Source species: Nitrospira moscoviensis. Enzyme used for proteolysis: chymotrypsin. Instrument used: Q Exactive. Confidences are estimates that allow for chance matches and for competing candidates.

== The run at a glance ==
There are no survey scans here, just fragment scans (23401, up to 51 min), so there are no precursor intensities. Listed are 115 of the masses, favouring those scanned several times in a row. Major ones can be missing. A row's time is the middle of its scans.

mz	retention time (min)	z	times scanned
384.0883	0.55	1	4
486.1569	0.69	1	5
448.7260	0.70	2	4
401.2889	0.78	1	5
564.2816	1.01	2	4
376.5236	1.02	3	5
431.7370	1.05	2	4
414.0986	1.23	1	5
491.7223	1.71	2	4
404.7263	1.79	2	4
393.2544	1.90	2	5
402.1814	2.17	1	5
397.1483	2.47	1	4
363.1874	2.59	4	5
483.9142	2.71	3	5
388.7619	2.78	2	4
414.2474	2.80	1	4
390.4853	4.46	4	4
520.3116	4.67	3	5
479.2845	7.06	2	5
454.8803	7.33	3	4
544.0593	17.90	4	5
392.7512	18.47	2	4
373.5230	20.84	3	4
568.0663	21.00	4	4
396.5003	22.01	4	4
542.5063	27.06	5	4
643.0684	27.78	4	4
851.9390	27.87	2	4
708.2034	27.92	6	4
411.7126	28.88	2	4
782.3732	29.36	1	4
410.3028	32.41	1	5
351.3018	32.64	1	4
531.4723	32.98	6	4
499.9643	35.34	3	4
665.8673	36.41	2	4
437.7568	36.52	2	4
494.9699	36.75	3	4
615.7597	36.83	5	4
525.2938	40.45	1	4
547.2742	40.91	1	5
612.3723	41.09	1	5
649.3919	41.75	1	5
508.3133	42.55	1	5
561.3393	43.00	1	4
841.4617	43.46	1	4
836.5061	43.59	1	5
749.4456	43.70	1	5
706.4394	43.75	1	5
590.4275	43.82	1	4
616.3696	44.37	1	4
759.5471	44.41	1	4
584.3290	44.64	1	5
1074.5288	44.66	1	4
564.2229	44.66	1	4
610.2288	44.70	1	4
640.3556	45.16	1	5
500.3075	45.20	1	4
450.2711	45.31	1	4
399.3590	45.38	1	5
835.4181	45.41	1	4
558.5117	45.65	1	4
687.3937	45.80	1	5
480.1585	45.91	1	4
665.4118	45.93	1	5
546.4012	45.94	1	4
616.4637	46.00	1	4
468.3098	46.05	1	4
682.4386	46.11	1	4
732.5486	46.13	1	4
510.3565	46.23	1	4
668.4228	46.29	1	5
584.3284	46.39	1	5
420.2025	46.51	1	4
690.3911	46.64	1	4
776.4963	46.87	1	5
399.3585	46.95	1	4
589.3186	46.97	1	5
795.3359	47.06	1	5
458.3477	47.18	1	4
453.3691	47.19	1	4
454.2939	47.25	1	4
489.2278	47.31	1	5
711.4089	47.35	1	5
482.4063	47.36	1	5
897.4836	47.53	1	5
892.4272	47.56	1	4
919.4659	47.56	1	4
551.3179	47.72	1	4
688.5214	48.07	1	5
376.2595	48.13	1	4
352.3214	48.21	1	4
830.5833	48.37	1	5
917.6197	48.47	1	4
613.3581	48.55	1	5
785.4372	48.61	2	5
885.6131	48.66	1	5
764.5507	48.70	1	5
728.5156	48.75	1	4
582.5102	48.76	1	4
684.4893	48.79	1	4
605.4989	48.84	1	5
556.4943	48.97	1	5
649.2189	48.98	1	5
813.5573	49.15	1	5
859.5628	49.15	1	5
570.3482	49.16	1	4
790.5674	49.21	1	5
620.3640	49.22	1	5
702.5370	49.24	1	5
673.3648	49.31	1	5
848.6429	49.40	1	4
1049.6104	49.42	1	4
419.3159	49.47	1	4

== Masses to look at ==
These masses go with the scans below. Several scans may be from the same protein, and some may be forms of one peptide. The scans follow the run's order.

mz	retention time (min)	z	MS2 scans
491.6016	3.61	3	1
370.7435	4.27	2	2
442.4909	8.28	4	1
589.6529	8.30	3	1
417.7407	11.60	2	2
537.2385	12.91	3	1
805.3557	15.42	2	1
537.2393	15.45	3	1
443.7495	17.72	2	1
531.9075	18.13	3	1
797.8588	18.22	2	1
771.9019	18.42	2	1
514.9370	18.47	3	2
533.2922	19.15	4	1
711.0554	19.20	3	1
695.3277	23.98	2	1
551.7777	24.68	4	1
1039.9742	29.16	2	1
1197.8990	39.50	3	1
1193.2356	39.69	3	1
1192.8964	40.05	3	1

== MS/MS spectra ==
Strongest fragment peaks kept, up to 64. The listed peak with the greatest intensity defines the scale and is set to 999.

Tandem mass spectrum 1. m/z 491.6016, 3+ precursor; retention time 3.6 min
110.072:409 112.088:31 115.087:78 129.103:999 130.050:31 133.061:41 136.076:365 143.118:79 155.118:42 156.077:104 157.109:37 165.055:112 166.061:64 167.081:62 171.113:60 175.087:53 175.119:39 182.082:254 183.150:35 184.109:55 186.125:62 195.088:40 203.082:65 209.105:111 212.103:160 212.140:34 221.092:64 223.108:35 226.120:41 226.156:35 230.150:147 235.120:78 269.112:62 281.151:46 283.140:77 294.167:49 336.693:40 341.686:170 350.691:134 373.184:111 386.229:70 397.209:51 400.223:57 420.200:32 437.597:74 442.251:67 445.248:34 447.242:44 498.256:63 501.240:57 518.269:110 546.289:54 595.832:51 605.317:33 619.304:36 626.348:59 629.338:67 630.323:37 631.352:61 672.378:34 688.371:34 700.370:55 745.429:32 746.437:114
Top hit: PNAHGKEIKTKSY - 0.99
Assignments:
110.072 409 immonium H
112.088 31 ?
115.087 78 ?
129.103 999 ?
130.050 31 ?
133.061 41 ?
136.076 365 immonium Y
143.118 79 ?
155.118 42 ?
156.077 104 ?
157.109 37 ?
165.055 112 ?
166.061 64 ?
167.081 62 ?
171.113 60 ?
175.087 53 ?
175.119 39 ?
182.082 254 y1
183.150 35 ?
184.109 55 a2
186.125 62 ?
195.088 40 ?
203.082 65 ?
209.105 111 ?
212.103 160 b2
212.140 34 ?
221.092 64 ?
223.108 35 ?
226.120 41 ?
226.156 35 ?
230.150 147 ?
235.120 78 ?
269.112 62 y2
281.151 46 ?
283.140 77 b3
294.167 49 ?
336.693 40 ?
341.686 170 ?
350.691 134 ?
373.184 111 ?
386.229 70 ?
397.209 51 y3
400.223 57 ?
420.200 32 b4
437.597 74 ?
442.251 67 ?
445.248 34 ?
447.242 44 ?
498.256 63 y4
501.240 57 ?
518.269 110 ?
546.289 54 ?
595.832 51 y10^2
605.317 33 b6
619.304 36 ?
626.348 59 y5
629.338 67 ?
630.323 37 ?
631.352 61 y11^2
672.378 34 ?
688.371 34 y12^2
700.370 55 ?
745.429 32 ?
746.437 114 ?

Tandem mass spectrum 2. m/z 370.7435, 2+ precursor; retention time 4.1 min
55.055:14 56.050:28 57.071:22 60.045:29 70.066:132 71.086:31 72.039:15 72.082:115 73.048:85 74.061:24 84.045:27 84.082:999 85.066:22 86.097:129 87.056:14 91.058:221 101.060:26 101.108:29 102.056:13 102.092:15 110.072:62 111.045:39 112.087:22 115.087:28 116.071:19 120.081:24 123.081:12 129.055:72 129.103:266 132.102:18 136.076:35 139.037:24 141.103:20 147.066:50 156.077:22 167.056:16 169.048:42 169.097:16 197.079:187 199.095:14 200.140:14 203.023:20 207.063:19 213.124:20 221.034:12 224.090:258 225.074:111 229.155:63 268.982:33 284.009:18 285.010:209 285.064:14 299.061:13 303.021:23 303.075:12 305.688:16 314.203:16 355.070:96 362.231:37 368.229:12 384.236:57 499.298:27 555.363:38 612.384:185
Top hit: KGGIRPL - 0.90
Assignments:
55.055 14 ?
56.050 28 ?
57.071 22 ?
60.045 29 ?
70.066 132 immonium P
71.086 31 ?
72.039 15 ?
72.082 115 ?
73.048 85 ?
74.061 24 ?
84.045 27 ?
84.082 999 immonium K-17
85.066 22 ?
86.097 129 immonium L/I
87.056 14 ?
91.058 221 ?
101.060 26 ?
101.108 29 a1
102.056 13 ?
102.092 15 ?
110.072 62 ?
111.045 39 ?
112.087 22 immonium R-17
115.087 28 ?
116.071 19 ?
120.081 24 ?
123.081 12 ?
129.055 72 ?
129.103 266 ?
132.102 18 y1
136.076 35 ?
139.037 24 ?
141.103 20 ?
147.066 50 ?
156.077 22 ?
167.056 16 ?
169.048 42 ?
169.097 16 b2-17
197.079 187 ?
199.095 14 ?
200.140 14 ?
203.023 20 ?
207.063 19 ?
213.124 20 ?
221.034 12 ?
224.090 258 ?
225.074 111 ?
229.155 63 y2
268.982 33 ?
284.009 18 ?
285.010 209 ?
285.064 14 ?
299.061 13 ?
303.021 23 ?
303.075 12 ?
305.688 16 ?
314.203 16 ?
355.070 96 ?
362.231 37 p-17^2
368.229 12 y3-17
384.236 57 ?
499.298 27 ?
555.363 38 y5
612.384 185 y6

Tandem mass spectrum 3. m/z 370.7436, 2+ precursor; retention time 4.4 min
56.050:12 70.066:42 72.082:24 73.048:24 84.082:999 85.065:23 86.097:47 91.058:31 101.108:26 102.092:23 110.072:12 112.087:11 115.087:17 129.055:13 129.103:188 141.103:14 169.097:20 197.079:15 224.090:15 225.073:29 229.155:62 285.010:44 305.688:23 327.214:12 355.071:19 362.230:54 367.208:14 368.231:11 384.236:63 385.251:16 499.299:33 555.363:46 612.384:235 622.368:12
The same precursor as scan 2 and at about the same time. Recurring here: scan 2's y2, y5 and y6.
Top hit: KGGIRPL - 0.99
Assignments:
56.050 12 ?
70.066 42 immonium P
72.082 24 ?
73.048 24 ?
84.082 999 immonium K-17
85.065 23 ?
86.097 47 immonium L/I
91.058 31 ?
101.108 26 a1
102.092 23 ?
110.072 12 ?
112.087 11 immonium R-17
115.087 17 ?
129.055 13 ?
129.103 188 ?
141.103 14 ?
169.097 20 b2-17
197.079 15 ?
224.090 15 ?
225.073 29 ?
229.155 62 y2
285.010 44 ?
305.688 23 ?
327.214 12 int GIR
355.071 19 ?
362.230 54 p-17^2
367.208 14 ?
368.231 11 y3-17
384.236 63 int GGIR
385.251 16 y3
499.299 33 ?
555.363 46 y5
612.384 235 y6
622.368 12 ?

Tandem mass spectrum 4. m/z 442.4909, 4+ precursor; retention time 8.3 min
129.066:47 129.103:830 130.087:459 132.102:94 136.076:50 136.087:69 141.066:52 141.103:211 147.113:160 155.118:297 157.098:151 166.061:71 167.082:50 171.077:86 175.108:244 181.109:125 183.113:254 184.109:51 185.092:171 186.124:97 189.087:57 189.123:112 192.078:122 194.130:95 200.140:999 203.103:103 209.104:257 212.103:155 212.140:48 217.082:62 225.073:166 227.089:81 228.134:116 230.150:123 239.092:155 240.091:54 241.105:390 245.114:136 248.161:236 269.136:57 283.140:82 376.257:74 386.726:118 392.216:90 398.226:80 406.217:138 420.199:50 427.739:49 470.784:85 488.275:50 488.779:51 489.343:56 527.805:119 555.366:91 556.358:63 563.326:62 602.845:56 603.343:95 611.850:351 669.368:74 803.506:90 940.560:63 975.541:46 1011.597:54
Top hit: NITTDPNAHGKEIKTK - 0.99
Assignments:
129.066 47 ?
129.103 830 y1-18
130.087 459 y1-17
132.102 94 ?
136.076 50 ?
136.087 69 ?
141.066 52 ?
141.103 211 ?
147.113 160 y1
155.118 297 ?
157.098 151 ?
166.061 71 ?
167.082 50 ?
171.077 86 ?
175.108 244 ?
181.109 125 ?
183.113 254 ?
184.109 51 ?
185.092 171 ?
186.124 97 ?
189.087 57 ?
189.123 112 ?
192.078 122 ?
194.130 95 ?
200.140 999 a2
203.103 103 ?
209.104 257 ?
212.103 155 ?
212.140 48 ?
217.082 62 ?
225.073 166 ?
227.089 81 ?
228.134 116 b2
230.150 123 y2-18
239.092 155 ?
240.091 54 ?
241.105 390 ?
245.114 136 ?
248.161 236 y2
269.136 57 ?
283.140 82 int PNA
376.257 74 y3
386.726 118 ?
392.216 90 ?
398.226 80 ?
406.217 138 ?
420.199 50 int PNAH
427.739 49 ?
470.784 85 y8^2
488.275 50 ?
488.779 51 ?
489.343 56 y4
527.805 119 ?
555.366 91 ?
556.358 63 ?
563.326 62 y10^2
602.845 56 y11-18^2
603.343 95 y11-17^2
611.850 351 y11^2
669.368 74 y12^2
803.506 90 y7
940.560 63 y8
975.541 46 ?
1011.597 54 y9

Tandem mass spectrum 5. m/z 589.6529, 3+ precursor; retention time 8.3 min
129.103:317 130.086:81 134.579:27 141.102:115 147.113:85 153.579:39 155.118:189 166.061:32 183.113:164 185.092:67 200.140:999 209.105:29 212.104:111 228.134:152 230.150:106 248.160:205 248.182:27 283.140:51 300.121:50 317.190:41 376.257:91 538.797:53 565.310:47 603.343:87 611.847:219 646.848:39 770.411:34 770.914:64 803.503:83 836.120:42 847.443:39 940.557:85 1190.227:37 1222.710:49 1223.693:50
The same neutral mass as scan 4, at another charge and at about the same time. The peaks in common include that scan's b2, y1, y2, y3, y7, y8 and y11^2.
Top hit: NITTDPNAHGKEIKTK - 0.90
Assignments:
129.103 317 y1-18
130.086 81 y1-17
134.579 27 ?
141.102 115 ?
147.113 85 y1
153.579 39 ?
155.118 189 ?
166.061 32 ?
183.113 164 ?
185.092 67 ?
200.140 999 a2
209.105 29 int AH
212.104 111 int PN
228.134 152 b2
230.150 106 y2-18
248.160 205 y2
248.182 27 ?
283.140 51 int PNA
300.121 50 ?
317.190 41 ?
376.257 91 y3
538.797 53 ?
565.310 47 ?
603.343 87 y11-17^2
611.847 219 y11^2
646.848 39 ?
770.411 34 y14^2
770.914 64 y14^2 isotope
803.503 83 y7
836.120 42 ?
847.443 39 ?
940.557 85 y8
1190.227 37 ?
1222.710 49 ?
1223.693 50 ?

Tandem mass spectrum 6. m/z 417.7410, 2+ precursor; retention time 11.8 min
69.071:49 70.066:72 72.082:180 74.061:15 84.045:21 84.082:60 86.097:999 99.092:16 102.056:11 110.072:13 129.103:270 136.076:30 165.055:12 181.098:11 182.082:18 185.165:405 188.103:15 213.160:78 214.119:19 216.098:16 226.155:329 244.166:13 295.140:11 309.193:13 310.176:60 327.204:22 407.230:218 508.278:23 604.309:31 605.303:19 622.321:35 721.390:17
Top hit: IVNTPKY - 0.98
Assignments:
69.071 49 ?
70.066 72 immonium P
72.082 180 immonium V
74.061 15 immonium T
84.045 21 ?
84.082 60 immonium K-17
86.097 999 immonium L/I
99.092 16 ?
102.056 11 ?
110.072 13 ?
129.103 270 ?
136.076 30 immonium Y
165.055 12 ?
181.098 11 ?
182.082 18 y1
185.165 405 a2
188.103 15 int NT-28
213.160 78 b2
214.119 19 int VN
216.098 16 int NT
226.155 329 int PK
244.166 13 ?
295.140 11 ?
309.193 13 b3-18
310.176 60 y2
327.204 22 b3
407.230 218 y3
508.278 23 y4
604.309 31 y5-18
605.303 19 ?
622.321 35 y5
721.390 17 y6

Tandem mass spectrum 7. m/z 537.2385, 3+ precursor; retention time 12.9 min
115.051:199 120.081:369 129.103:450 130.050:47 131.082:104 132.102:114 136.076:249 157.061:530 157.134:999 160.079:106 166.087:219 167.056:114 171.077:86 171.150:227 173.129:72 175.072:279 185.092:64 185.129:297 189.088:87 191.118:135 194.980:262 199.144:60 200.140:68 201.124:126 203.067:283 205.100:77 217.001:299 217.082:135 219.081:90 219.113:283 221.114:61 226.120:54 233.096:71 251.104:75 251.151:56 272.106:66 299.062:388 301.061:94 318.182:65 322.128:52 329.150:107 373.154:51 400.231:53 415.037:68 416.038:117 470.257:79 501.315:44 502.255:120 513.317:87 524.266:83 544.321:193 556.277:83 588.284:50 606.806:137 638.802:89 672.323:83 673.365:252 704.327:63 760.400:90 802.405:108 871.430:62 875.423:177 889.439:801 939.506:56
Top hit: SDMTGDKRM(ox)KDYF - 0.99
Assignments:
115.051 199 ?
120.081 369 immonium F
129.103 450 ?
130.050 47 ?
131.082 104 ?
132.102 114 ?
136.076 249 immonium Y
157.061 530 ?
157.134 999 ?
160.079 106 ?
166.087 219 y1
167.056 114 ?
171.077 86 ?
171.150 227 ?
173.129 72 ?
175.072 279 a2
185.092 64 ?
185.129 297 ?
189.088 87 ?
191.118 135 ?
194.980 262 ?
199.144 60 ?
200.140 68 ?
201.124 126 ?
203.067 283 b2
205.100 77 ?
217.001 299 ?
217.082 135 ?
219.081 90 ?
219.113 283 ?
221.114 61 ?
226.120 54 ?
233.096 71 ?
251.104 75 ?
251.151 56 ?
272.106 66 ?
299.062 388 ?
301.061 94 ?
318.182 65 ?
322.128 52 ?
329.150 107 y2
373.154 51 ?
400.231 53 ?
415.037 68 ?
416.038 117 ?
470.257 79 y7-64^2
501.315 44 ?
502.255 120 y7^2
513.317 87 ?
524.266 83 ?
544.321 193 ?
556.277 83 y9-64^2
588.284 50 y9^2
606.806 137 y10-64^2
638.802 89 y10^2
672.323 83 y11-64^2
673.365 252 ?
704.327 63 y11^2
760.400 90 ?
802.405 108 ?
871.430 62 ?
875.423 177 ?
889.439 801 ?
939.506 56 y7-64
Further peaks fit a co-eluting peptide: AISEEGRQAL, 2+, precursor 537.28. Ions: y1 132.102, b2 185.129, y5 544.321, y6 673.365, y7 802.405, b8 871.430, y8 889.439

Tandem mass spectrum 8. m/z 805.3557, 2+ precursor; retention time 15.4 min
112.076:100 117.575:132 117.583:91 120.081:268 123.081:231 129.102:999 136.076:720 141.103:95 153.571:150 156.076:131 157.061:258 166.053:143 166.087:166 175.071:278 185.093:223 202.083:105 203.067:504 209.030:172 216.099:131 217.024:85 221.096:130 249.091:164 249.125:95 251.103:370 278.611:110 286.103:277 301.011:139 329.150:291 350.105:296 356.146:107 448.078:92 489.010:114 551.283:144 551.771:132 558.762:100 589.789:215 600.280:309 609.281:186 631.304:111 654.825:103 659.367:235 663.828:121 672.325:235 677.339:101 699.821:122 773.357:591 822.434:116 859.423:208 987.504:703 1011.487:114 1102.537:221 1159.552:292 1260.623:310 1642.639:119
Same neutral mass as scan 7, at another charge, but 3 min later. A modification may sit on another residue here, which would move the fragments between the two sites. The peaks in common include that scan's b2, y1 and y2.
Top hit: SDM(ox)TGDKRMKDYF - 0.99
Assignments:
112.076 100 ?
117.575 132 ?
117.583 91 ?
120.081 268 immonium F
123.081 231 ?
129.102 999 ?
136.076 720 immonium Y
141.103 95 ?
153.571 150 ?
156.076 131 ?
157.061 258 ?
166.053 143 ?
166.087 166 y1
175.071 278 a2
185.093 223 ?
202.083 105 ?
203.067 504 b2
209.030 172 ?
216.099 131 ?
217.024 85 ?
221.096 130 ?
249.091 164 ?
249.125 95 ?
251.103 370 ?
278.611 110 ?
286.103 277 b3-64
301.011 139 ?
329.150 291 y2
350.105 296 b3
356.146 107 ?
448.078 92 ?
489.010 114 ?
551.283 144 ?
551.771 132 y8^2
558.762 100 ?
589.789 215 ?
600.280 309 ?
609.281 186 ?
631.304 111 ?
654.825 103 ?
659.367 235 ?
663.828 121 ?
672.325 235 ?
677.339 101 ?
699.821 122 ?
773.357 591 p-64^2
822.434 116 ?
859.423 208 y6
987.504 703 y7
1011.487 114 ?
1102.537 221 y8
1159.552 292 y9
1260.623 310 y10
1642.639 119 ?

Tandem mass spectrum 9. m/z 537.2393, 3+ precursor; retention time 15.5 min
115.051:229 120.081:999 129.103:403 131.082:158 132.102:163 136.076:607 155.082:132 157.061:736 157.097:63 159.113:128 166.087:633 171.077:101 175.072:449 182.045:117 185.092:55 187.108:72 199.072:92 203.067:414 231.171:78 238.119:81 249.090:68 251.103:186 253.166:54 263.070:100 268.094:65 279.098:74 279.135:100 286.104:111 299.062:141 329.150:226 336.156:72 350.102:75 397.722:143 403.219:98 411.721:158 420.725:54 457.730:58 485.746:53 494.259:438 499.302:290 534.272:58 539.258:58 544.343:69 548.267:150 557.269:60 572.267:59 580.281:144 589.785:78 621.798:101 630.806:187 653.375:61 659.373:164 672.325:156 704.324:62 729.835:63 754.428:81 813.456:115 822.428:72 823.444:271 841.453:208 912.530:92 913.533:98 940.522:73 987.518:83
Same neutral mass as scan 8, in a different charge state and at about the same time. Shared peaks include scan 8's b2, b3, y1, y2 and y7.
Top hit: SDM(ox)TGDKRMKDYF - 0.99
Assignments:
115.051 229 ?
120.081 999 immonium F
129.103 403 ?
131.082 158 ?
132.102 163 ?
136.076 607 immonium Y
155.082 132 ?
157.061 736 ?
157.097 63 ?
159.113 128 ?
166.087 633 y1
171.077 101 ?
175.072 449 a2
182.045 117 ?
185.092 55 ?
187.108 72 ?
199.072 92 ?
203.067 414 b2
231.171 78 ?
238.119 81 ?
249.090 68 int M(ox)T
251.103 186 int DY-28
253.166 54 ?
263.070 100 int DM(ox)
268.094 65 ?
279.098 74 int DY
279.135 100 ?
286.104 111 b3-64
299.062 141 ?
329.150 226 y2
336.156 72 ?
350.102 75 b3
397.722 143 ?
403.219 98 ?
411.721 158 ?
420.725 54 ?
457.730 58 ?
485.746 53 y7-17^2
494.259 438 y7^2
499.302 290 ?
534.272 58 ?
539.258 58 ?
544.343 69 int KRMK
548.267 150 ?
557.269 60 ?
572.267 59 y4
580.281 144 y9^2
589.785 78 ?
621.798 101 y10-18^2
630.806 187 y10^2
653.375 61 ?
659.373 164 ?
672.325 156 y11-64^2
704.324 62 y11^2
729.835 63 ?
754.428 81 ?
813.456 115 ?
822.428 72 ?
823.444 271 ?
841.453 208 ?
912.530 92 ?
913.533 98 ?
940.522 73 ?
987.518 83 y7
Further peaks fit a co-eluting peptide: LRTQPGTSVL, 2+, precursor 536.31. Ions: y1 132.102, y2 231.171, b4 499.302, b6 653.375, b8 841.453, b9 940.522

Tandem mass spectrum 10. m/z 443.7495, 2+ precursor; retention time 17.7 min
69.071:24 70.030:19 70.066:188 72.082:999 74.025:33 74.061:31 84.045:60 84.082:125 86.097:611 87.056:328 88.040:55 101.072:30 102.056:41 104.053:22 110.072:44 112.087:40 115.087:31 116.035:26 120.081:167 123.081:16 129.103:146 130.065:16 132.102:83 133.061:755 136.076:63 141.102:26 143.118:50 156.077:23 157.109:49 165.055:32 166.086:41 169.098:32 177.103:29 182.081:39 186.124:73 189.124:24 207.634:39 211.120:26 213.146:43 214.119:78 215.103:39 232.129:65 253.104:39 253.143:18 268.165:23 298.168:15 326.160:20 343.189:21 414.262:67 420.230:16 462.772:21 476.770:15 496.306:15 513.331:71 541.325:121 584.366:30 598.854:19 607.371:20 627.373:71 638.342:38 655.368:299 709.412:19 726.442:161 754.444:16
Top hit: RWVVNVN - 0.95
Assignments:
69.071 24 ?
70.030 19 ?
70.066 188 ?
72.082 999 immonium V
74.025 33 ?
74.061 31 ?
84.045 60 ?
84.082 125 ?
86.097 611 ?
87.056 328 immonium N
88.040 55 ?
101.072 30 ?
102.056 41 ?
104.053 22 ?
110.072 44 ?
112.087 40 immonium R-17
115.087 31 ?
116.035 26 y1-17
120.081 167 ?
123.081 16 ?
129.103 146 ?
130.065 16 ?
132.102 83 ?
133.061 755 y1
136.076 63 ?
141.102 26 ?
143.118 50 ?
156.077 23 ?
157.109 49 ?
165.055 32 ?
166.086 41 ?
169.098 32 ?
177.103 29 ?
182.081 39 ?
186.124 73 ?
189.124 24 ?
207.634 39 ?
211.120 26 ?
213.146 43 ?
214.119 78 y2-18
215.103 39 y2-17
232.129 65 y2
253.104 39 ?
253.143 18 ?
268.165 23 ?
298.168 15 ?
326.160 20 b2-17
343.189 21 b2
414.262 67 a3
420.230 16 ?
462.772 21 ?
476.770 15 ?
496.306 15 ?
513.331 71 a4
541.325 121 b4
584.366 30 ?
598.854 19 ?
607.371 20 ?
627.373 71 a5
638.342 38 b5-17
655.368 299 b5
709.412 19 ?
726.442 161 a6
754.444 16 b6

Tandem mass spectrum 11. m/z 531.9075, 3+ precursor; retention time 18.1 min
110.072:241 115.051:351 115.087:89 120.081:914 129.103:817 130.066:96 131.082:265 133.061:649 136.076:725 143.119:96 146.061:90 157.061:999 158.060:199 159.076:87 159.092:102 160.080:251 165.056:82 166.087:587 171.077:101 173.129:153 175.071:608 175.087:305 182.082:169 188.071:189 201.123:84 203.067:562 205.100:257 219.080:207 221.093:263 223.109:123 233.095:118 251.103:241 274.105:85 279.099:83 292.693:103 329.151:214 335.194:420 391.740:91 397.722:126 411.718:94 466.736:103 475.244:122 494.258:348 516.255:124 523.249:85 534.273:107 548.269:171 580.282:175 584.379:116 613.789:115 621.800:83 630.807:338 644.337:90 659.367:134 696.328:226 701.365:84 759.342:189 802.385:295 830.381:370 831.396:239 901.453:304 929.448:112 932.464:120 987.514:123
Compared with scan 7, this peptide measures about 15.99 Da lighter. Recurring here: that scan's b2, y1 and y2. Moved by the same mass, divided by the ion's charge: scan 7's y7^2 to 494.258, y9^2 to 580.282, y10^2 to 630.807, y11^2 to 696.328.
Top hit: SDMTGDKRMKDYF - 0.99
Assignments:
110.072 241 ?
115.051 351 ?
115.087 89 ?
120.081 914 immonium F
129.103 817 ?
130.066 96 ?
131.082 265 ?
133.061 649 ?
136.076 725 immonium Y
143.119 96 ?
146.061 90 ?
157.061 999 ?
158.060 199 ?
159.076 87 ?
159.092 102 ?
160.080 251 ?
165.056 82 ?
166.087 587 y1
171.077 101 ?
173.129 153 ?
175.071 608 a2
175.087 305 ?
182.082 169 ?
188.071 189 ?
201.123 84 ?
203.067 562 b2
205.100 257 ?
219.080 207 ?
221.093 263 ?
223.109 123 ?
233.095 118 ?
251.103 241 ?
274.105 85 int TGD
279.099 83 ?
292.693 103 ?
329.151 214 y2
335.194 420 ?
391.740 91 ?
397.722 126 ?
411.718 94 ?
466.736 103 ?
475.244 122 ?
494.258 348 y7^2
516.255 124 ?
523.249 85 ?
534.273 107 ?
548.269 171 ?
580.282 175 y9^2
584.379 116 ?
613.789 115 ?
621.800 83 y10-18^2
630.807 338 y10^2
644.337 90 ?
659.367 134 ?
696.328 226 y11^2
701.365 84 ?
759.342 189 ?
802.385 295 ?
830.381 370 ?
831.396 239 ?
901.453 304 ?
929.448 112 ?
932.464 120 ?
987.514 123 y7

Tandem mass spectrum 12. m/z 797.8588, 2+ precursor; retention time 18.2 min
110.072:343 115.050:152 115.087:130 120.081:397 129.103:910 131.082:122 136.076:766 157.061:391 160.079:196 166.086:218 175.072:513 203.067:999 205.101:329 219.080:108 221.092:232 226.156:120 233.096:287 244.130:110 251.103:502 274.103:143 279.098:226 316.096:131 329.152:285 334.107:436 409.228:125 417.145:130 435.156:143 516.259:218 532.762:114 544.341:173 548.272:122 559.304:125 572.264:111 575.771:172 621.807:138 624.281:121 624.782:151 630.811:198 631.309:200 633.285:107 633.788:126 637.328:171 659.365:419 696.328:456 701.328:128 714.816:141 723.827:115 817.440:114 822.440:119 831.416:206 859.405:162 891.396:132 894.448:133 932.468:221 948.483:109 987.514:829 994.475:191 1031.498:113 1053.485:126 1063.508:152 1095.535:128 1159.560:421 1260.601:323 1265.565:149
Top hit: SDMTGDKRMKDYF as its M+1 isotope - 0.99
Assignments:
110.072 343 ?
115.050 152 ?
115.087 130 ?
120.081 397 immonium F
129.103 910 ?
131.082 122 ?
136.076 766 immonium Y
157.061 391 ?
160.079 196 ?
166.086 218 y1
175.072 513 a2
203.067 999 b2
205.101 329 int MT-28
219.080 108 ?
221.092 232 ?
226.156 120 ?
233.096 287 int MT
244.130 110 int DK
251.103 502 int DY-28
274.103 143 int TGD
279.098 226 int DY
316.096 131 b3-18
329.152 285 y2
334.107 436 b3
409.228 125 ?
417.145 130 b4-18
435.156 143 b4
516.259 218 ?
532.762 114 ?
544.341 173 int KRMK
548.272 122 ?
559.304 125 ?
572.264 111 ?
575.771 172 b10^2
621.807 138 y10-18^2
624.281 121 b11-18^2
624.782 151 b11-18^2 isotope
630.811 198 y10^2
631.309 200 y10^2 isotope
633.285 107 b11^2
633.788 126 b11^2 isotope
637.328 171 ?
659.365 419 ?
696.328 456 y11^2
701.328 128 ?
714.816 141 b12^2
723.827 115 ?
817.440 114 ?
822.440 119 ?
831.416 206 ?
859.405 162 y6
891.396 132 b8
894.448 133 ?
932.468 221 ?
948.483 109 ?
987.514 829 y7
994.475 191 ?
1031.498 113 ?
1053.485 126 ?
1063.508 152 ?
1095.535 128 ?
1159.560 421 y9
1260.601 323 y10
1265.565 149 b11

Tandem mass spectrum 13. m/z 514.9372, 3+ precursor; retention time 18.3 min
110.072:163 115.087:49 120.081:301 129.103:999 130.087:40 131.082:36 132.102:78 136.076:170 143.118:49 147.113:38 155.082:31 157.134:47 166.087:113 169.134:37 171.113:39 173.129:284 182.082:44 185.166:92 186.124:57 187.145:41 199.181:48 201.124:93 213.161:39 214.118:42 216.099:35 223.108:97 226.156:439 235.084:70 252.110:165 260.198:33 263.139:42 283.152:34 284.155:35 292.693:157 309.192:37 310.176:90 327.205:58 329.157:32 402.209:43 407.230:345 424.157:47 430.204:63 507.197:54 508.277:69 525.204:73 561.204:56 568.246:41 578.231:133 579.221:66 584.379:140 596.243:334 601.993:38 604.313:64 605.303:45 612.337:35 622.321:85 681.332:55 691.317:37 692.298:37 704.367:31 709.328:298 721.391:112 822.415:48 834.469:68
Against scan 6, this peptide measures about 708.32 Da heavier. Shared peaks include that scan's y1, y2, y3, y4, y5 and y6.
Top hit: NHGDTALIVNTPKY - 0.99
Assignments:
110.072 163 immonium H
115.087 49 ?
120.081 301 ?
129.103 999 ?
130.087 40 ?
131.082 36 ?
132.102 78 ?
136.076 170 immonium Y
143.118 49 ?
147.113 38 ?
155.082 31 ?
157.134 47 ?
166.087 113 ?
169.134 37 ?
171.113 39 ?
173.129 284 ?
182.082 44 y1
185.166 92 ?
186.124 57 ?
187.145 41 ?
199.181 48 ?
201.124 93 ?
213.161 39 ?
214.118 42 ?
216.099 35 ?
223.108 97 ?
226.156 439 ?
235.084 70 b2-17
252.110 165 b2
260.198 33 ?
263.139 42 ?
283.152 34 ?
284.155 35 ?
292.693 157 ?
309.192 37 ?
310.176 90 y2
327.205 58 int IVN
329.157 32 ?
402.209 43 ?
407.230 345 y3
424.157 47 b4
430.204 63 ?
507.197 54 b5-18
508.277 69 y4
525.204 73 b5
561.204 56 ?
568.246 41 a6
578.231 133 b6-18
579.221 66 b6-17
584.379 140 ?
596.243 334 b6
601.993 38 ?
604.313 64 y5-18
605.303 45 ?
612.337 35 ?
622.321 85 y5
681.332 55 a7
691.317 37 b7-18
692.298 37 b7-17
704.367 31 y6-17
709.328 298 b7
721.391 112 y6
822.415 48 b8
834.469 68 y7

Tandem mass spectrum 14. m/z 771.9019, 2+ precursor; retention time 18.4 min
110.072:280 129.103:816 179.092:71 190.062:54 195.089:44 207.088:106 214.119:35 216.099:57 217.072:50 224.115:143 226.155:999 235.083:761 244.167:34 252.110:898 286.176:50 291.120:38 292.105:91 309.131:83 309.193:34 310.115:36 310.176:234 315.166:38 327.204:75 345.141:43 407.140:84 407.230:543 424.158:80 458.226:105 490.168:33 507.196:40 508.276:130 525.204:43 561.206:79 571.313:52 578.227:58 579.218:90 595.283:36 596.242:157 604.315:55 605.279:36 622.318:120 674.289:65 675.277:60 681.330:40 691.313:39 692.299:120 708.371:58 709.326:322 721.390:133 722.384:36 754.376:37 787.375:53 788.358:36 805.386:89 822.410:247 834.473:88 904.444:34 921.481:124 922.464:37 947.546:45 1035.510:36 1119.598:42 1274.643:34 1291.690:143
Same neutral mass as scan 13, at another charge and at about the same time. Shared peaks include scan 13's b7, b8, y2, y3, y4, y5, y6 and y7.
Top hit: NHGDTALIVNTPKY - 0.99
Assignments:
110.072 280 immonium H
129.103 816 ?
179.092 71 ?
190.062 54 ?
195.089 44 int HG
207.088 106 ?
214.119 35 int VN
216.099 57 int NT
217.072 50 ?
224.115 143 a2
226.155 999 int PK
235.083 761 b2-17
244.167 34 ?
252.110 898 b2
286.176 50 int TAL
291.120 38 b3-18
292.105 91 b3-17
309.131 83 b3
309.193 34 ?
310.115 36 int HGD
310.176 234 y2
315.166 38 int VNT
327.204 75 int IVN
345.141 43 int GDTA
407.140 84 ?
407.230 543 y3
424.158 80 b4
458.226 105 ?
490.168 33 ?
507.196 40 b5-18
508.276 130 y4
525.204 43 b5
561.206 79 ?
571.313 52 ?
578.227 58 b6-18
579.218 90 b6-17
595.283 36 ?
596.242 157 b6
604.315 55 y5-18
605.279 36 ?
622.318 120 y5
674.289 65 ?
675.277 60 ?
681.330 40 a7
691.313 39 b7-18
692.299 120 b7-17
708.371 58 ?
709.326 322 b7
721.390 133 y6
722.384 36 ?
754.376 37 ?
787.375 53 ?
788.358 36 ?
805.386 89 b8-17
822.410 247 b8
834.473 88 y7
904.444 34 b9-17
921.481 124 b9
922.464 37 ?
947.546 45 y8
1035.510 36 b10
1119.598 42 ?
1274.643 34 ?
1291.690 143 y12

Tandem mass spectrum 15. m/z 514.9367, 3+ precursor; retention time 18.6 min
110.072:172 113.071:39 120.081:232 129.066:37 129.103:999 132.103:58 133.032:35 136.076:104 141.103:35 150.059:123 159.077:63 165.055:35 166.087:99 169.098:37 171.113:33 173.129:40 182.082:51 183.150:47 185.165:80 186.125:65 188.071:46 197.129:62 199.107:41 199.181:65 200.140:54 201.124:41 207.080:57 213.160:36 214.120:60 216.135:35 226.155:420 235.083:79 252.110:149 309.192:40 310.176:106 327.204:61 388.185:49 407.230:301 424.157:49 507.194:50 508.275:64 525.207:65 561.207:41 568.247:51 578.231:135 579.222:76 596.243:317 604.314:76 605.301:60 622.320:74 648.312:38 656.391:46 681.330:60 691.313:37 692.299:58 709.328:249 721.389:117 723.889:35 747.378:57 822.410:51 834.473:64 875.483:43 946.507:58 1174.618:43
The same neutral mass as scan 14, in a different charge state and at about the same time. Shared peaks include that scan's b7, b8, y2, y3, y4, y5, y6 and y7.
Top hit: NHGDTALIVNTPKY - 0.99
Assignments:
110.072 172 immonium H
113.071 39 ?
120.081 232 ?
129.066 37 ?
129.103 999 ?
132.103 58 ?
133.032 35 ?
136.076 104 immonium Y
141.103 35 ?
150.059 123 ?
159.077 63 ?
165.055 35 ?
166.087 99 ?
169.098 37 ?
171.113 33 int TP-28
173.129 40 ?
182.082 51 y1
183.150 47 ?
185.165 80 int IV-28
186.125 65 int VN-28
188.071 46 ?
197.129 62 ?
199.107 41 int TP
199.181 65 ?
200.140 54 ?
201.124 41 ?
207.080 57 ?
213.160 36 int IV
214.120 60 int VN
216.135 35 ?
226.155 420 int PK
235.083 79 b2-17
252.110 149 b2
309.192 40 ?
310.176 106 y2
327.204 61 int IVN
388.185 49 ?
407.230 301 y3
424.157 49 b4
507.194 50 b5-18
508.275 64 y4
525.207 65 b5
561.207 41 ?
568.247 51 a6
578.231 135 b6-18
579.222 76 b6-17
596.243 317 b6
604.314 76 y5-18
605.301 60 ?
622.320 74 y5
648.312 38 ?
656.391 46 ?
681.330 60 a7
691.313 37 b7-18
692.299 58 b7-17
709.328 249 b7
721.389 117 y6
723.889 35 ?
747.378 57 ?
822.410 51 b8
834.473 64 y7
875.483 43 ?
946.507 58 ?
1174.618 43 ?

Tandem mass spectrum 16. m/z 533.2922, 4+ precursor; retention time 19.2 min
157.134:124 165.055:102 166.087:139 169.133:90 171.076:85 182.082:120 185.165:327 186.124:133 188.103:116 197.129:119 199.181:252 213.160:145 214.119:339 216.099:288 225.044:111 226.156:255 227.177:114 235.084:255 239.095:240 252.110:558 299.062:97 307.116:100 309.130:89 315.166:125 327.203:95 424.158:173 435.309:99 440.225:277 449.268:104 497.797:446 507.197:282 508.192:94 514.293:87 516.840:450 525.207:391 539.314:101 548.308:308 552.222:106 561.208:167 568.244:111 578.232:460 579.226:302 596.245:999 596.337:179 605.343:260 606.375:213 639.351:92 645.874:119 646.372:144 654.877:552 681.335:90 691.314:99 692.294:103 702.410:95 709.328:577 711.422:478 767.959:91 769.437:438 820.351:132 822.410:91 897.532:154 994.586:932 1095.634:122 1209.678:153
Relative to scan 13, the neutral mass is about 587.35 Da heavier. Shared peaks include scan 13's b2, b4, b5, b6, b7 and b8. Shifted by that mass: scan 13's y1 to 769.437 (y6 here), y2 to 897.532 (y7 here), y3 to 994.586 (y8 here), y4 to 1095.634 (y9 here), y5 to 1209.678 (y10 here).
Top hit: NHGDTALIVNTPKYGRKVF - 0.99
Assignments:
157.134 124 ?
165.055 102 ?
166.087 139 y1
169.133 90 ?
171.076 85 ?
182.082 120 ?
185.165 327 int IV-28
186.124 133 int VN-28
188.103 116 int NT-28
197.129 119 y3^2
199.181 252 int LI-28
213.160 145 int IV
214.119 339 int VN
216.099 288 int NT
225.044 111 ?
226.156 255 int PK
227.177 114 int LI
235.084 255 b2-17
239.095 240 ?
252.110 558 b2
299.062 97 ?
307.116 100 ?
309.130 89 b3
315.166 125 int VNT
327.203 95 int IVN
424.158 173 b4
435.309 99 ?
440.225 277 ?
449.268 104 y7^2
497.797 446 y8^2
507.197 282 b5-18
508.192 94 ?
514.293 87 ?
516.840 450 ?
525.207 391 b5
539.314 101 y9-18^2
548.308 308 ?
552.222 106 ?
561.208 167 ?
568.244 111 ?
578.232 460 b6-18
579.226 302 ?
596.245 999 b6
596.337 179 y10-18^2
605.343 260 y10^2
606.375 213 y5
639.351 92 ?
645.874 119 y11-18^2
646.372 144 y11-18^2 isotope
654.877 552 y11^2
681.335 90 a7
691.314 99 b7-18
692.294 103 b7-17
702.410 95 y12-18^2
709.328 577 b7
711.422 478 y12^2
767.959 91 y13^2
769.437 438 y6
820.351 132 ?
822.410 91 b8
897.532 154 y7
994.586 932 y8
1095.634 122 y9
1209.678 153 y10

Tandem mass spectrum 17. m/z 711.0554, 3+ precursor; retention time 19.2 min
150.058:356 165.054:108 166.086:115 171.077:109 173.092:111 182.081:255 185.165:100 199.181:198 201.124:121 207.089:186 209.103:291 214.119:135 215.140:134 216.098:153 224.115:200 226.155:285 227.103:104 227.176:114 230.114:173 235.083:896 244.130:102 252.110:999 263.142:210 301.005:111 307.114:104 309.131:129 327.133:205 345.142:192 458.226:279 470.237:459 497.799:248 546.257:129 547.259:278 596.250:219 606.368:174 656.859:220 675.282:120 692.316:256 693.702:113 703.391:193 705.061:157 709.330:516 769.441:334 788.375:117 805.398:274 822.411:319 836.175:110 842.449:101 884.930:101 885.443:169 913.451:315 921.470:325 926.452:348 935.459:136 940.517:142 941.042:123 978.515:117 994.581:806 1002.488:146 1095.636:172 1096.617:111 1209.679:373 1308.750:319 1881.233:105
Top hit: NHGDTALIVNTPKYGRKVF as its M+1 isotope - 0.99
Assignments:
150.058 356 ?
165.054 108 ?
166.086 115 y1
171.077 109 ?
173.092 111 int TA
182.081 255 ?
185.165 100 ?
199.181 198 int LI-28
201.124 121 ?
207.089 186 ?
209.103 291 ?
214.119 135 int VN
215.140 134 ?
216.098 153 int NT
224.115 200 a2
226.155 285 int PK
227.103 104 ?
227.176 114 int LI
230.114 173 ?
235.083 896 b2-17
244.130 102 ?
252.110 999 b2
263.142 210 ?
301.005 111 ?
307.114 104 ?
309.131 129 b3
327.133 205 ?
345.142 192 int GDTA
458.226 279 ?
470.237 459 ?
497.799 248 y8^2
546.257 129 ?
547.259 278 ?
596.250 219 b6
606.368 174 y5
656.859 220 ?
675.282 120 ?
692.316 256 ?
693.702 113 ?
703.391 193 ?
705.061 157 ?
709.330 516 b7
769.441 334 y6
788.375 117 ?
805.398 274 b8-17
822.411 319 b8
836.175 110 ?
842.449 101 ?
884.930 101 ?
885.443 169 ?
913.451 315 ?
921.470 325 b9
926.452 348 ?
935.459 136 ?
940.517 142 ?
941.042 123 ?
978.515 117 ?
994.581 806 y8
1002.488 146 ?
1095.636 172 y9
1096.617 111 ?
1209.679 373 y10
1308.750 319 y11
1881.233 105 ?

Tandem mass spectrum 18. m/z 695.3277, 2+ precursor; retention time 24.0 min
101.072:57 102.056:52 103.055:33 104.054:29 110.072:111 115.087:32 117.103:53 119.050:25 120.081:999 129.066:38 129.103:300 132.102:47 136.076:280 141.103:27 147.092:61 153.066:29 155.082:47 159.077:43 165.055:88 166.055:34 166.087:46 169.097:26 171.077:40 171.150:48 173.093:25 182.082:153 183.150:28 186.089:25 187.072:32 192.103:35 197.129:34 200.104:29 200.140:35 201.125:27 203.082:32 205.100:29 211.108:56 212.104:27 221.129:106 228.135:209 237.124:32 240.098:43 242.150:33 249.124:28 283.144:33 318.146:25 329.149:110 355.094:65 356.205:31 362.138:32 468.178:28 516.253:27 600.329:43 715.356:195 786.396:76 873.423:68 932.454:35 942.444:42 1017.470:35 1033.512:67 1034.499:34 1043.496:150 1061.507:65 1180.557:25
Top hit: AQRMLDASSTFY - 0.99
Assignments:
101.072 57 immonium Q
102.056 52 ?
103.055 33 ?
104.054 29 immonium M
110.072 111 ?
115.087 32 ?
117.103 53 ?
119.050 25 ?
120.081 999 immonium F
129.066 38 ?
129.103 300 ?
132.102 47 ?
136.076 280 immonium Y
141.103 27 ?
147.092 61 ?
153.066 29 ?
155.082 47 ?
159.077 43 int AS
165.055 88 ?
166.055 34 ?
166.087 46 ?
169.097 26 ?
171.077 40 ?
171.150 48 ?
173.093 25 ?
182.082 153 y1
183.150 28 ?
186.089 25 ?
187.072 32 int DA
192.103 35 ?
197.129 34 ?
200.104 29 b2
200.140 35 ?
201.125 27 ?
203.082 32 ?
205.100 29 ?
211.108 56 ?
212.104 27 ?
221.129 106 int TF-28
228.135 209 ?
237.124 32 ?
240.098 43 ?
242.150 33 ?
249.124 28 int TF
283.144 33 ?
318.146 25 ?
329.149 110 y2
355.094 65 ?
356.205 31 b3
362.138 32 ?
468.178 28 ?
516.253 27 ?
600.329 43 b5
715.356 195 b6
786.396 76 b7
873.423 68 b8
932.454 35 ?
942.444 42 b9-18
1017.470 35 ?
1033.512 67 a10
1034.499 34 ?
1043.496 150 b10-18
1061.507 65 b10
1180.557 25 ?

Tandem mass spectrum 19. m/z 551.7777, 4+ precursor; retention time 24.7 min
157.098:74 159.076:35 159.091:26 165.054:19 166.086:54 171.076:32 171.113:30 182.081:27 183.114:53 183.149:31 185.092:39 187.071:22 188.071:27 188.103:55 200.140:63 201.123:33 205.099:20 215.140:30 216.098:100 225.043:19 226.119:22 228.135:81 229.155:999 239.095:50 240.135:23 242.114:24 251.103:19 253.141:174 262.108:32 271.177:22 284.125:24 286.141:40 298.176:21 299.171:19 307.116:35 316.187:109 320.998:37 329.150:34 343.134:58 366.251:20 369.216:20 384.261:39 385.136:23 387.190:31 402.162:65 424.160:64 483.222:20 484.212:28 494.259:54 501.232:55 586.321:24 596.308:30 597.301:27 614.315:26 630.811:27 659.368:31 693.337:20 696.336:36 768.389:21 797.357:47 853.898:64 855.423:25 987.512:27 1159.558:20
Compared with scan 11, this peptide measures about 610.38 Da heavier. The peaks in common include that scan's y1, y2, y7, y7^2 and y10^2.
Top hit: AGVAAKLSDMTGDKRMKDYF - 0.99
Assignments:
157.098 74 ?
159.076 35 ?
159.091 26 ?
165.054 19 ?
166.086 54 y1
171.076 32 ?
171.113 30 ?
182.081 27 ?
183.114 53 ?
183.149 31 ?
185.092 39 ?
187.071 22 ?
188.071 27 ?
188.103 55 ?
200.140 63 a3
201.123 33 ?
205.099 20 ?
215.140 30 ?
216.098 100 ?
225.043 19 ?
226.119 22 ?
228.135 81 b3
229.155 999 ?
239.095 50 ?
240.135 23 ?
242.114 24 ?
251.103 19 ?
253.141 174 ?
262.108 32 ?
271.177 22 a4
284.125 24 ?
286.141 40 ?
298.176 21 ?
299.171 19 b4
307.116 35 ?
316.187 109 ?
320.998 37 ?
329.150 34 y2
343.134 58 ?
366.251 20 ?
369.216 20 ?
384.261 39 ?
385.136 23 ?
387.190 31 y9^3
402.162 65 ?
424.160 64 ?
483.222 20 ?
484.212 28 ?
494.259 54 y7^2
501.232 55 ?
586.321 24 ?
596.308 30 ?
597.301 27 ?
614.315 26 ?
630.811 27 y10^2
659.368 31 ?
693.337 20 ?
696.336 36 ?
768.389 21 ?
797.357 47 y13^2
853.898 64 y14^2
855.423 25 ?
987.512 27 y7
1159.558 20 y9

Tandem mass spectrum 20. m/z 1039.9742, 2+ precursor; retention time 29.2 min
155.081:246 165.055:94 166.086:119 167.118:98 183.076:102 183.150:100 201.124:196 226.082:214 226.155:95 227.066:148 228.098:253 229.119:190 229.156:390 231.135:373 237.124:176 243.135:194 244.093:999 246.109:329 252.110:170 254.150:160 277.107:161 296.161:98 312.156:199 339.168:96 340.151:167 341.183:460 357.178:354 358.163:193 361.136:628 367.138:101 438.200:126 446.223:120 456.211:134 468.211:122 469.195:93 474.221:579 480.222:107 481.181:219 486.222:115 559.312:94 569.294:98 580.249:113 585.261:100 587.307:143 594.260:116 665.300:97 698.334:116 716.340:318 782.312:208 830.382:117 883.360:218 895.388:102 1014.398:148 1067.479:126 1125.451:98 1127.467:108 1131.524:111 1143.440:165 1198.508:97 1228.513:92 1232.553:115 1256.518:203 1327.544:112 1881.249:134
Top hit: ITQDIEM(ox)TSDVNHNDIAF - 0.85
Assignments:
155.081 246 ?
165.055 94 ?
166.086 119 y1
167.118 98 ?
183.076 102 ?
183.150 100 ?
201.124 196 ?
226.082 214 ?
226.155 95 ?
227.066 148 ?
228.098 253 ?
229.119 190 ?
229.156 390 ?
231.135 373 ?
237.124 176 y2
243.135 194 ?
244.093 999 ?
246.109 329 ?
252.110 170 ?
254.150 160 ?
277.107 161 ?
296.161 98 ?
312.156 199 ?
339.168 96 ?
340.151 167 ?
341.183 460 ?
357.178 354 ?
358.163 193 ?
361.136 628 ?
367.138 101 ?
438.200 126 ?
446.223 120 ?
456.211 134 ?
468.211 122 ?
469.195 93 ?
474.221 579 ?
480.222 107 ?
481.181 219 ?
486.222 115 ?
559.312 94 ?
569.294 98 ?
580.249 113 ?
585.261 100 ?
587.307 143 ?
594.260 116 ?
665.300 97 ?
698.334 116 y6-18
716.340 318 y6
782.312 208 ?
830.382 117 y7
883.360 218 ?
895.388 102 ?
1014.398 148 ?
1067.479 126 ?
1125.451 98 ?
1127.467 108 ?
1131.524 111 y10
1143.440 165 ?
1198.508 97 ?
1228.513 92 ?
1232.553 115 y11
1256.518 203 ?
1327.544 112 ?
1881.249 134 ?

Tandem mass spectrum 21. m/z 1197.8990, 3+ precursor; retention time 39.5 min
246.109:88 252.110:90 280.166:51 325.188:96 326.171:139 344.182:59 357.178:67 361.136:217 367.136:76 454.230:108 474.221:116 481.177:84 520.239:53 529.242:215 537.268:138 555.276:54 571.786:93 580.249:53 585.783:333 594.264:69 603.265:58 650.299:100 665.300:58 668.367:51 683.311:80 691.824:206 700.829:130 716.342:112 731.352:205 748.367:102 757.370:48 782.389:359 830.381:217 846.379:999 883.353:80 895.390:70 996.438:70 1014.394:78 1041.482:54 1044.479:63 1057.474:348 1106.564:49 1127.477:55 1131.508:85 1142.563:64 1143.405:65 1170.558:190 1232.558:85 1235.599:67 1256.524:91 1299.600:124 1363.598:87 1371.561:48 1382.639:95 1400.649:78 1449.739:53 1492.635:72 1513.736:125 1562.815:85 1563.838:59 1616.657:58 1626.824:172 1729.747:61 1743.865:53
Relative to scan 20, the neutral mass is about 1512.74 Da heavier. Recurring here: that scan's y6, y7, y10 and y11.
Top hit: DM(ox)VRNVDPNIETLITQDIEM(ox)TSDVNHNDIAF - 0.90
Assignments:
246.109 88 ?
252.110 90 int NH
280.166 51 ?
325.188 96 int PNI
326.171 139 int IET-18
344.182 59 int IET
357.178 67 b6-18^2
361.136 217 ?
367.136 76 int HND
454.230 108 int PNIE
474.221 116 ?
481.177 84 int NHND
520.239 53 b9-18^2
529.242 215 b9^2
537.268 138 ?
555.276 54 int PNIET
571.786 93 ?
580.249 53 ?
585.783 333 b10^2
594.264 69 ?
603.265 58 ?
650.299 100 b11^2
665.300 58 ?
668.367 51 int PNIETL
683.311 80 ?
691.824 206 b12-18^2
700.829 130 b12^2
716.342 112 y6
731.352 205 b6
748.367 102 b13-18^2
757.370 48 b13^2
782.389 359 ?
830.381 217 y7
846.379 999 b7
883.353 80 ?
895.390 70 ?
996.438 70 ?
1014.394 78 ?
1041.482 54 ?
1044.479 63 y9
1057.474 348 b9
1106.564 49 b10-64
1127.477 55 ?
1131.508 85 y10
1142.563 64 a10
1143.405 65 ?
1170.558 190 b10
1232.558 85 y11
1235.599 67 b11-64
1256.524 91 ?
1299.600 124 b11
1363.598 87 ?
1371.561 48 ?
1382.639 95 b12-18
1400.649 78 b12
1449.739 53 b13-64
1492.635 72 ?
1513.736 125 b13
1562.815 85 b14-64
1563.838 59 ?
1616.657 58 ?
1626.824 172 b14
1729.747 61 ?
1743.865 53 ?

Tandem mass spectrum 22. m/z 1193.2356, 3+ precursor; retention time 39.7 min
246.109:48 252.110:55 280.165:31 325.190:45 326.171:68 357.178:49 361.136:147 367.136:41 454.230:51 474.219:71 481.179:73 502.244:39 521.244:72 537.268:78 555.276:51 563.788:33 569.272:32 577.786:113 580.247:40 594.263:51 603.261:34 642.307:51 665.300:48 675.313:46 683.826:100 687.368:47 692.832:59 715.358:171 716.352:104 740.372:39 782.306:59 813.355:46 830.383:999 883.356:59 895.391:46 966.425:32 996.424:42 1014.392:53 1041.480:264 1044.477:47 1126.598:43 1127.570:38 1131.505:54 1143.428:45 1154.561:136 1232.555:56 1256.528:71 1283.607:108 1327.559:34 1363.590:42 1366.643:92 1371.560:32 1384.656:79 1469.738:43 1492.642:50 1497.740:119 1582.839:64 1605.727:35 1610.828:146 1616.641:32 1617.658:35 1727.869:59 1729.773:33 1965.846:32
Top hit: DMVRNVDPNIETLITQDIEM(ox)TSDVNHNDIAF as its M+2 isotope - 0.85
Assignments:
246.109 48 ?
252.110 55 int NH
280.165 31 ?
325.190 45 int PNI
326.171 68 ?
357.178 49 int NIE
361.136 147 ?
367.136 41 int HND
454.230 51 int PNIE
474.219 71 ?
481.179 73 int NHND
502.244 39 b4
521.244 72 b9^2
537.268 78 ?
555.276 51 int PNIET
563.788 33 ?
569.272 32 b10-17^2
577.786 113 b10^2
580.247 40 ?
594.263 51 ?
603.261 34 ?
642.307 51 b11^2
665.300 48 ?
675.313 46 ?
683.826 100 b12-18^2
687.368 47 ?
692.832 59 b12^2
715.358 171 b6
716.352 104 ?
740.372 39 b13-18^2
782.306 59 ?
813.355 46 b7-17
830.383 999 b7
883.356 59 ?
895.391 46 ?
966.425 32 ?
996.424 42 ?
1014.392 53 ?
1041.480 264 b9
1044.477 47 y9
1126.598 43 ?
1127.570 38 ?
1131.505 54 y10
1143.428 45 ?
1154.561 136 b10
1232.555 56 y11
1256.528 71 ?
1283.607 108 b11
1327.559 34 ?
1363.590 42 ?
1366.643 92 b12-18
1371.560 32 ?
1384.656 79 b12
1469.738 43 a13
1492.642 50 ?
1497.740 119 b13
1582.839 64 a14
1605.727 35 ?
1610.828 146 b14
1616.641 32 ?
1617.658 35 ?
1727.869 59 ?
1729.773 33 ?
1965.846 32 y17

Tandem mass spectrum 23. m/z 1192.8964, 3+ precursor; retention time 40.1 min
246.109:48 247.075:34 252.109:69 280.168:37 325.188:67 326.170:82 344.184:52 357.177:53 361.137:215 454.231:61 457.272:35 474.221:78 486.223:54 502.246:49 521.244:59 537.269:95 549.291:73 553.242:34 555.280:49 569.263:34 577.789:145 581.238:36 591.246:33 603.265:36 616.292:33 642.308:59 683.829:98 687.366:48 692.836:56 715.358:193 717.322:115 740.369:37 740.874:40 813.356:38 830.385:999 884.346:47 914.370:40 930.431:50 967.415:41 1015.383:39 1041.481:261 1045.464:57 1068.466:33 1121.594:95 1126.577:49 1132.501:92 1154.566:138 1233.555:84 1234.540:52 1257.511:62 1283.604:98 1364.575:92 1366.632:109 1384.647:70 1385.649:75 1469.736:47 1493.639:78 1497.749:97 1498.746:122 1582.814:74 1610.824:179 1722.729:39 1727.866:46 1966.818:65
Top hit: DMVRNVDPNIETLITQDIEM(ox)TSDVNHN(deam)DIAF - 0.85
Assignments:
246.109 48 ?
247.075 34 b2
252.109 69 int NH
280.168 37 ?
325.188 67 int PNI
326.170 82 int IET-18
344.184 52 int IET
357.177 53 int NIE
361.137 215 ?
454.231 61 int PNIE
457.272 35 ?
474.221 78 ?
486.223 54 int QDIE
502.246 49 b4
521.244 59 b9^2
537.269 95 ?
549.291 73 ?
553.242 34 ?
555.280 49 int PNIET
569.263 34 b10-17^2
577.789 145 b10^2
581.238 36 ?
591.246 33 ?
603.265 36 ?
616.292 33 b5
642.308 59 b11^2
683.829 98 b12-18^2
687.366 48 a6
692.836 56 b12^2
715.358 193 b6
717.322 115 y6
740.369 37 b13-18^2
740.874 40 b13-18^2 isotope
813.356 38 b7-17
830.385 999 b7
884.346 47 ?
914.370 40 ?
930.431 50 y8
967.415 41 ?
1015.383 39 ?
1041.481 261 b9
1045.464 57 y9
1068.466 33 ?
1121.594 95 ?
1126.577 49 a10
1132.501 92 y10
1154.566 138 b10
1233.555 84 y11
1234.540 52 ?
1257.511 62 ?
1283.604 98 b11
1364.575 92 ?
1366.632 109 b12-18
1384.647 70 b12
1385.649 75 b12 isotope
1469.736 47 ?
1493.639 78 ?
1497.749 97 b13
1498.746 122 b13 isotope
1582.814 74 ?
1610.824 179 b14
1722.729 39 ?
1727.866 46 ?
1966.818 65 y17

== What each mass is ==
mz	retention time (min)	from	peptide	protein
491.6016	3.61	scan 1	PNAHGKEIKTKSY	Putative Nitrite oxidoreductase, alpha subunit (A0A0K2GJY5)
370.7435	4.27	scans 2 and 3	KGGIRPL	Putative Nitrite oxidoreductase, alpha subunit (A0A0K2GJY5)
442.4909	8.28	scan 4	NITTDPNAHGKEIKTK	Putative Nitrite oxidoreductase, alpha subunit (A0A0K2GJY5)
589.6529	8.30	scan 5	NITTDPNAHGKEIKTK	Putative Nitrite oxidoreductase, alpha subunit (A0A0K2GJY5)
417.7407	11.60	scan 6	IVNTPKY	Putative Nitrite oxidoreductase, alpha subunit (A0A0K2GJY5)
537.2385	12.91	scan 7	SDMTGDKRM(ox)KDYF	Putative Nitrite oxidoreductase, alpha subunit (A0A0K2GJY5)
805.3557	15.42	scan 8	SDM(ox)TGDKRMKDYF	Putative Nitrite oxidoreductase, alpha subunit (A0A0K2GJY5)
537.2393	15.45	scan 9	SDM(ox)TGDKRMKDYF	Putative Nitrite oxidoreductase, alpha subunit (A0A0K2GJY5)
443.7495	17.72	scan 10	RWVVNVN	Putative Nitrite oxidoreductase, alpha subunit (A0A0K2GJY5)
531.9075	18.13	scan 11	SDMTGDKRMKDYF	Putative Nitrite oxidoreductase, alpha subunit (A0A0K2GJY5)
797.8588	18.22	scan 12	SDMTGDKRMKDYF as its M+1 isotope	Putative Nitrite oxidoreductase, alpha subunit (A0A0K2GJY5)
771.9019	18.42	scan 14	NHGDTALIVNTPKY	Putative Nitrite oxidoreductase, alpha subunit (A0A0K2GJY5)
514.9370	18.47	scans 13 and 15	NHGDTALIVNTPKY	Putative Nitrite oxidoreductase, alpha subunit (A0A0K2GJY5)
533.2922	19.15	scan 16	NHGDTALIVNTPKYGRKVF	Putative Nitrite oxidoreductase, alpha subunit (A0A0K2GJY5)
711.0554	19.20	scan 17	NHGDTALIVNTPKYGRKVF as its M+1 isotope	Putative Nitrite oxidoreductase, alpha subunit (A0A0K2GJY5)
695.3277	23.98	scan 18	AQRMLDASSTFY	Putative Nitrite oxidoreductase, alpha subunit (A0A0K2GJY5)
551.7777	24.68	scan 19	AGVAAKLSDMTGDKRMKDYF	Putative Nitrite oxidoreductase, alpha subunit (A0A0K2GJY5)
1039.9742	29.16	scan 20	ITQDIEM(ox)TSDVNHNDIAF	Putative Nitrite oxidoreductase, alpha subunit (A0A0K2GJY5)
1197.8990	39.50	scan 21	DM(ox)VRNVDPNIETLITQDIEM(ox)TSDVNHNDIAF	Putative Nitrite oxidoreductase, alpha subunit (A0A0K2GJY5)
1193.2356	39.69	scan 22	DMVRNVDPNIETLITQDIEM(ox)TSDVNHNDIAF as its M+2 isotope	Putative Nitrite oxidoreductase, alpha subunit (A0A0K2GJY5)
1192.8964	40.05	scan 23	DMVRNVDPNIETLITQDIEM(ox)TSDVNHN(deam)DIAF	Putative Nitrite oxidoreductase, alpha subunit (A0A0K2GJY5)

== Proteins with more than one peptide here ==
- Scans 1, 2, 3, 4, 5, 6, 7, 8, 9, 10, 11, 12, 13, 14, 15, 16, 17, 18, 19, 20, 21, 22 and 23: 12 peptides of Putative Nitrite oxidoreductase, alpha subunit (NITMOv2_4538, A0A0K2GJY5). These scans cover residues 592-609, 619-637, 650-656, 666-696, 722-728, 739-758 and 770-781 of its 1145 residues.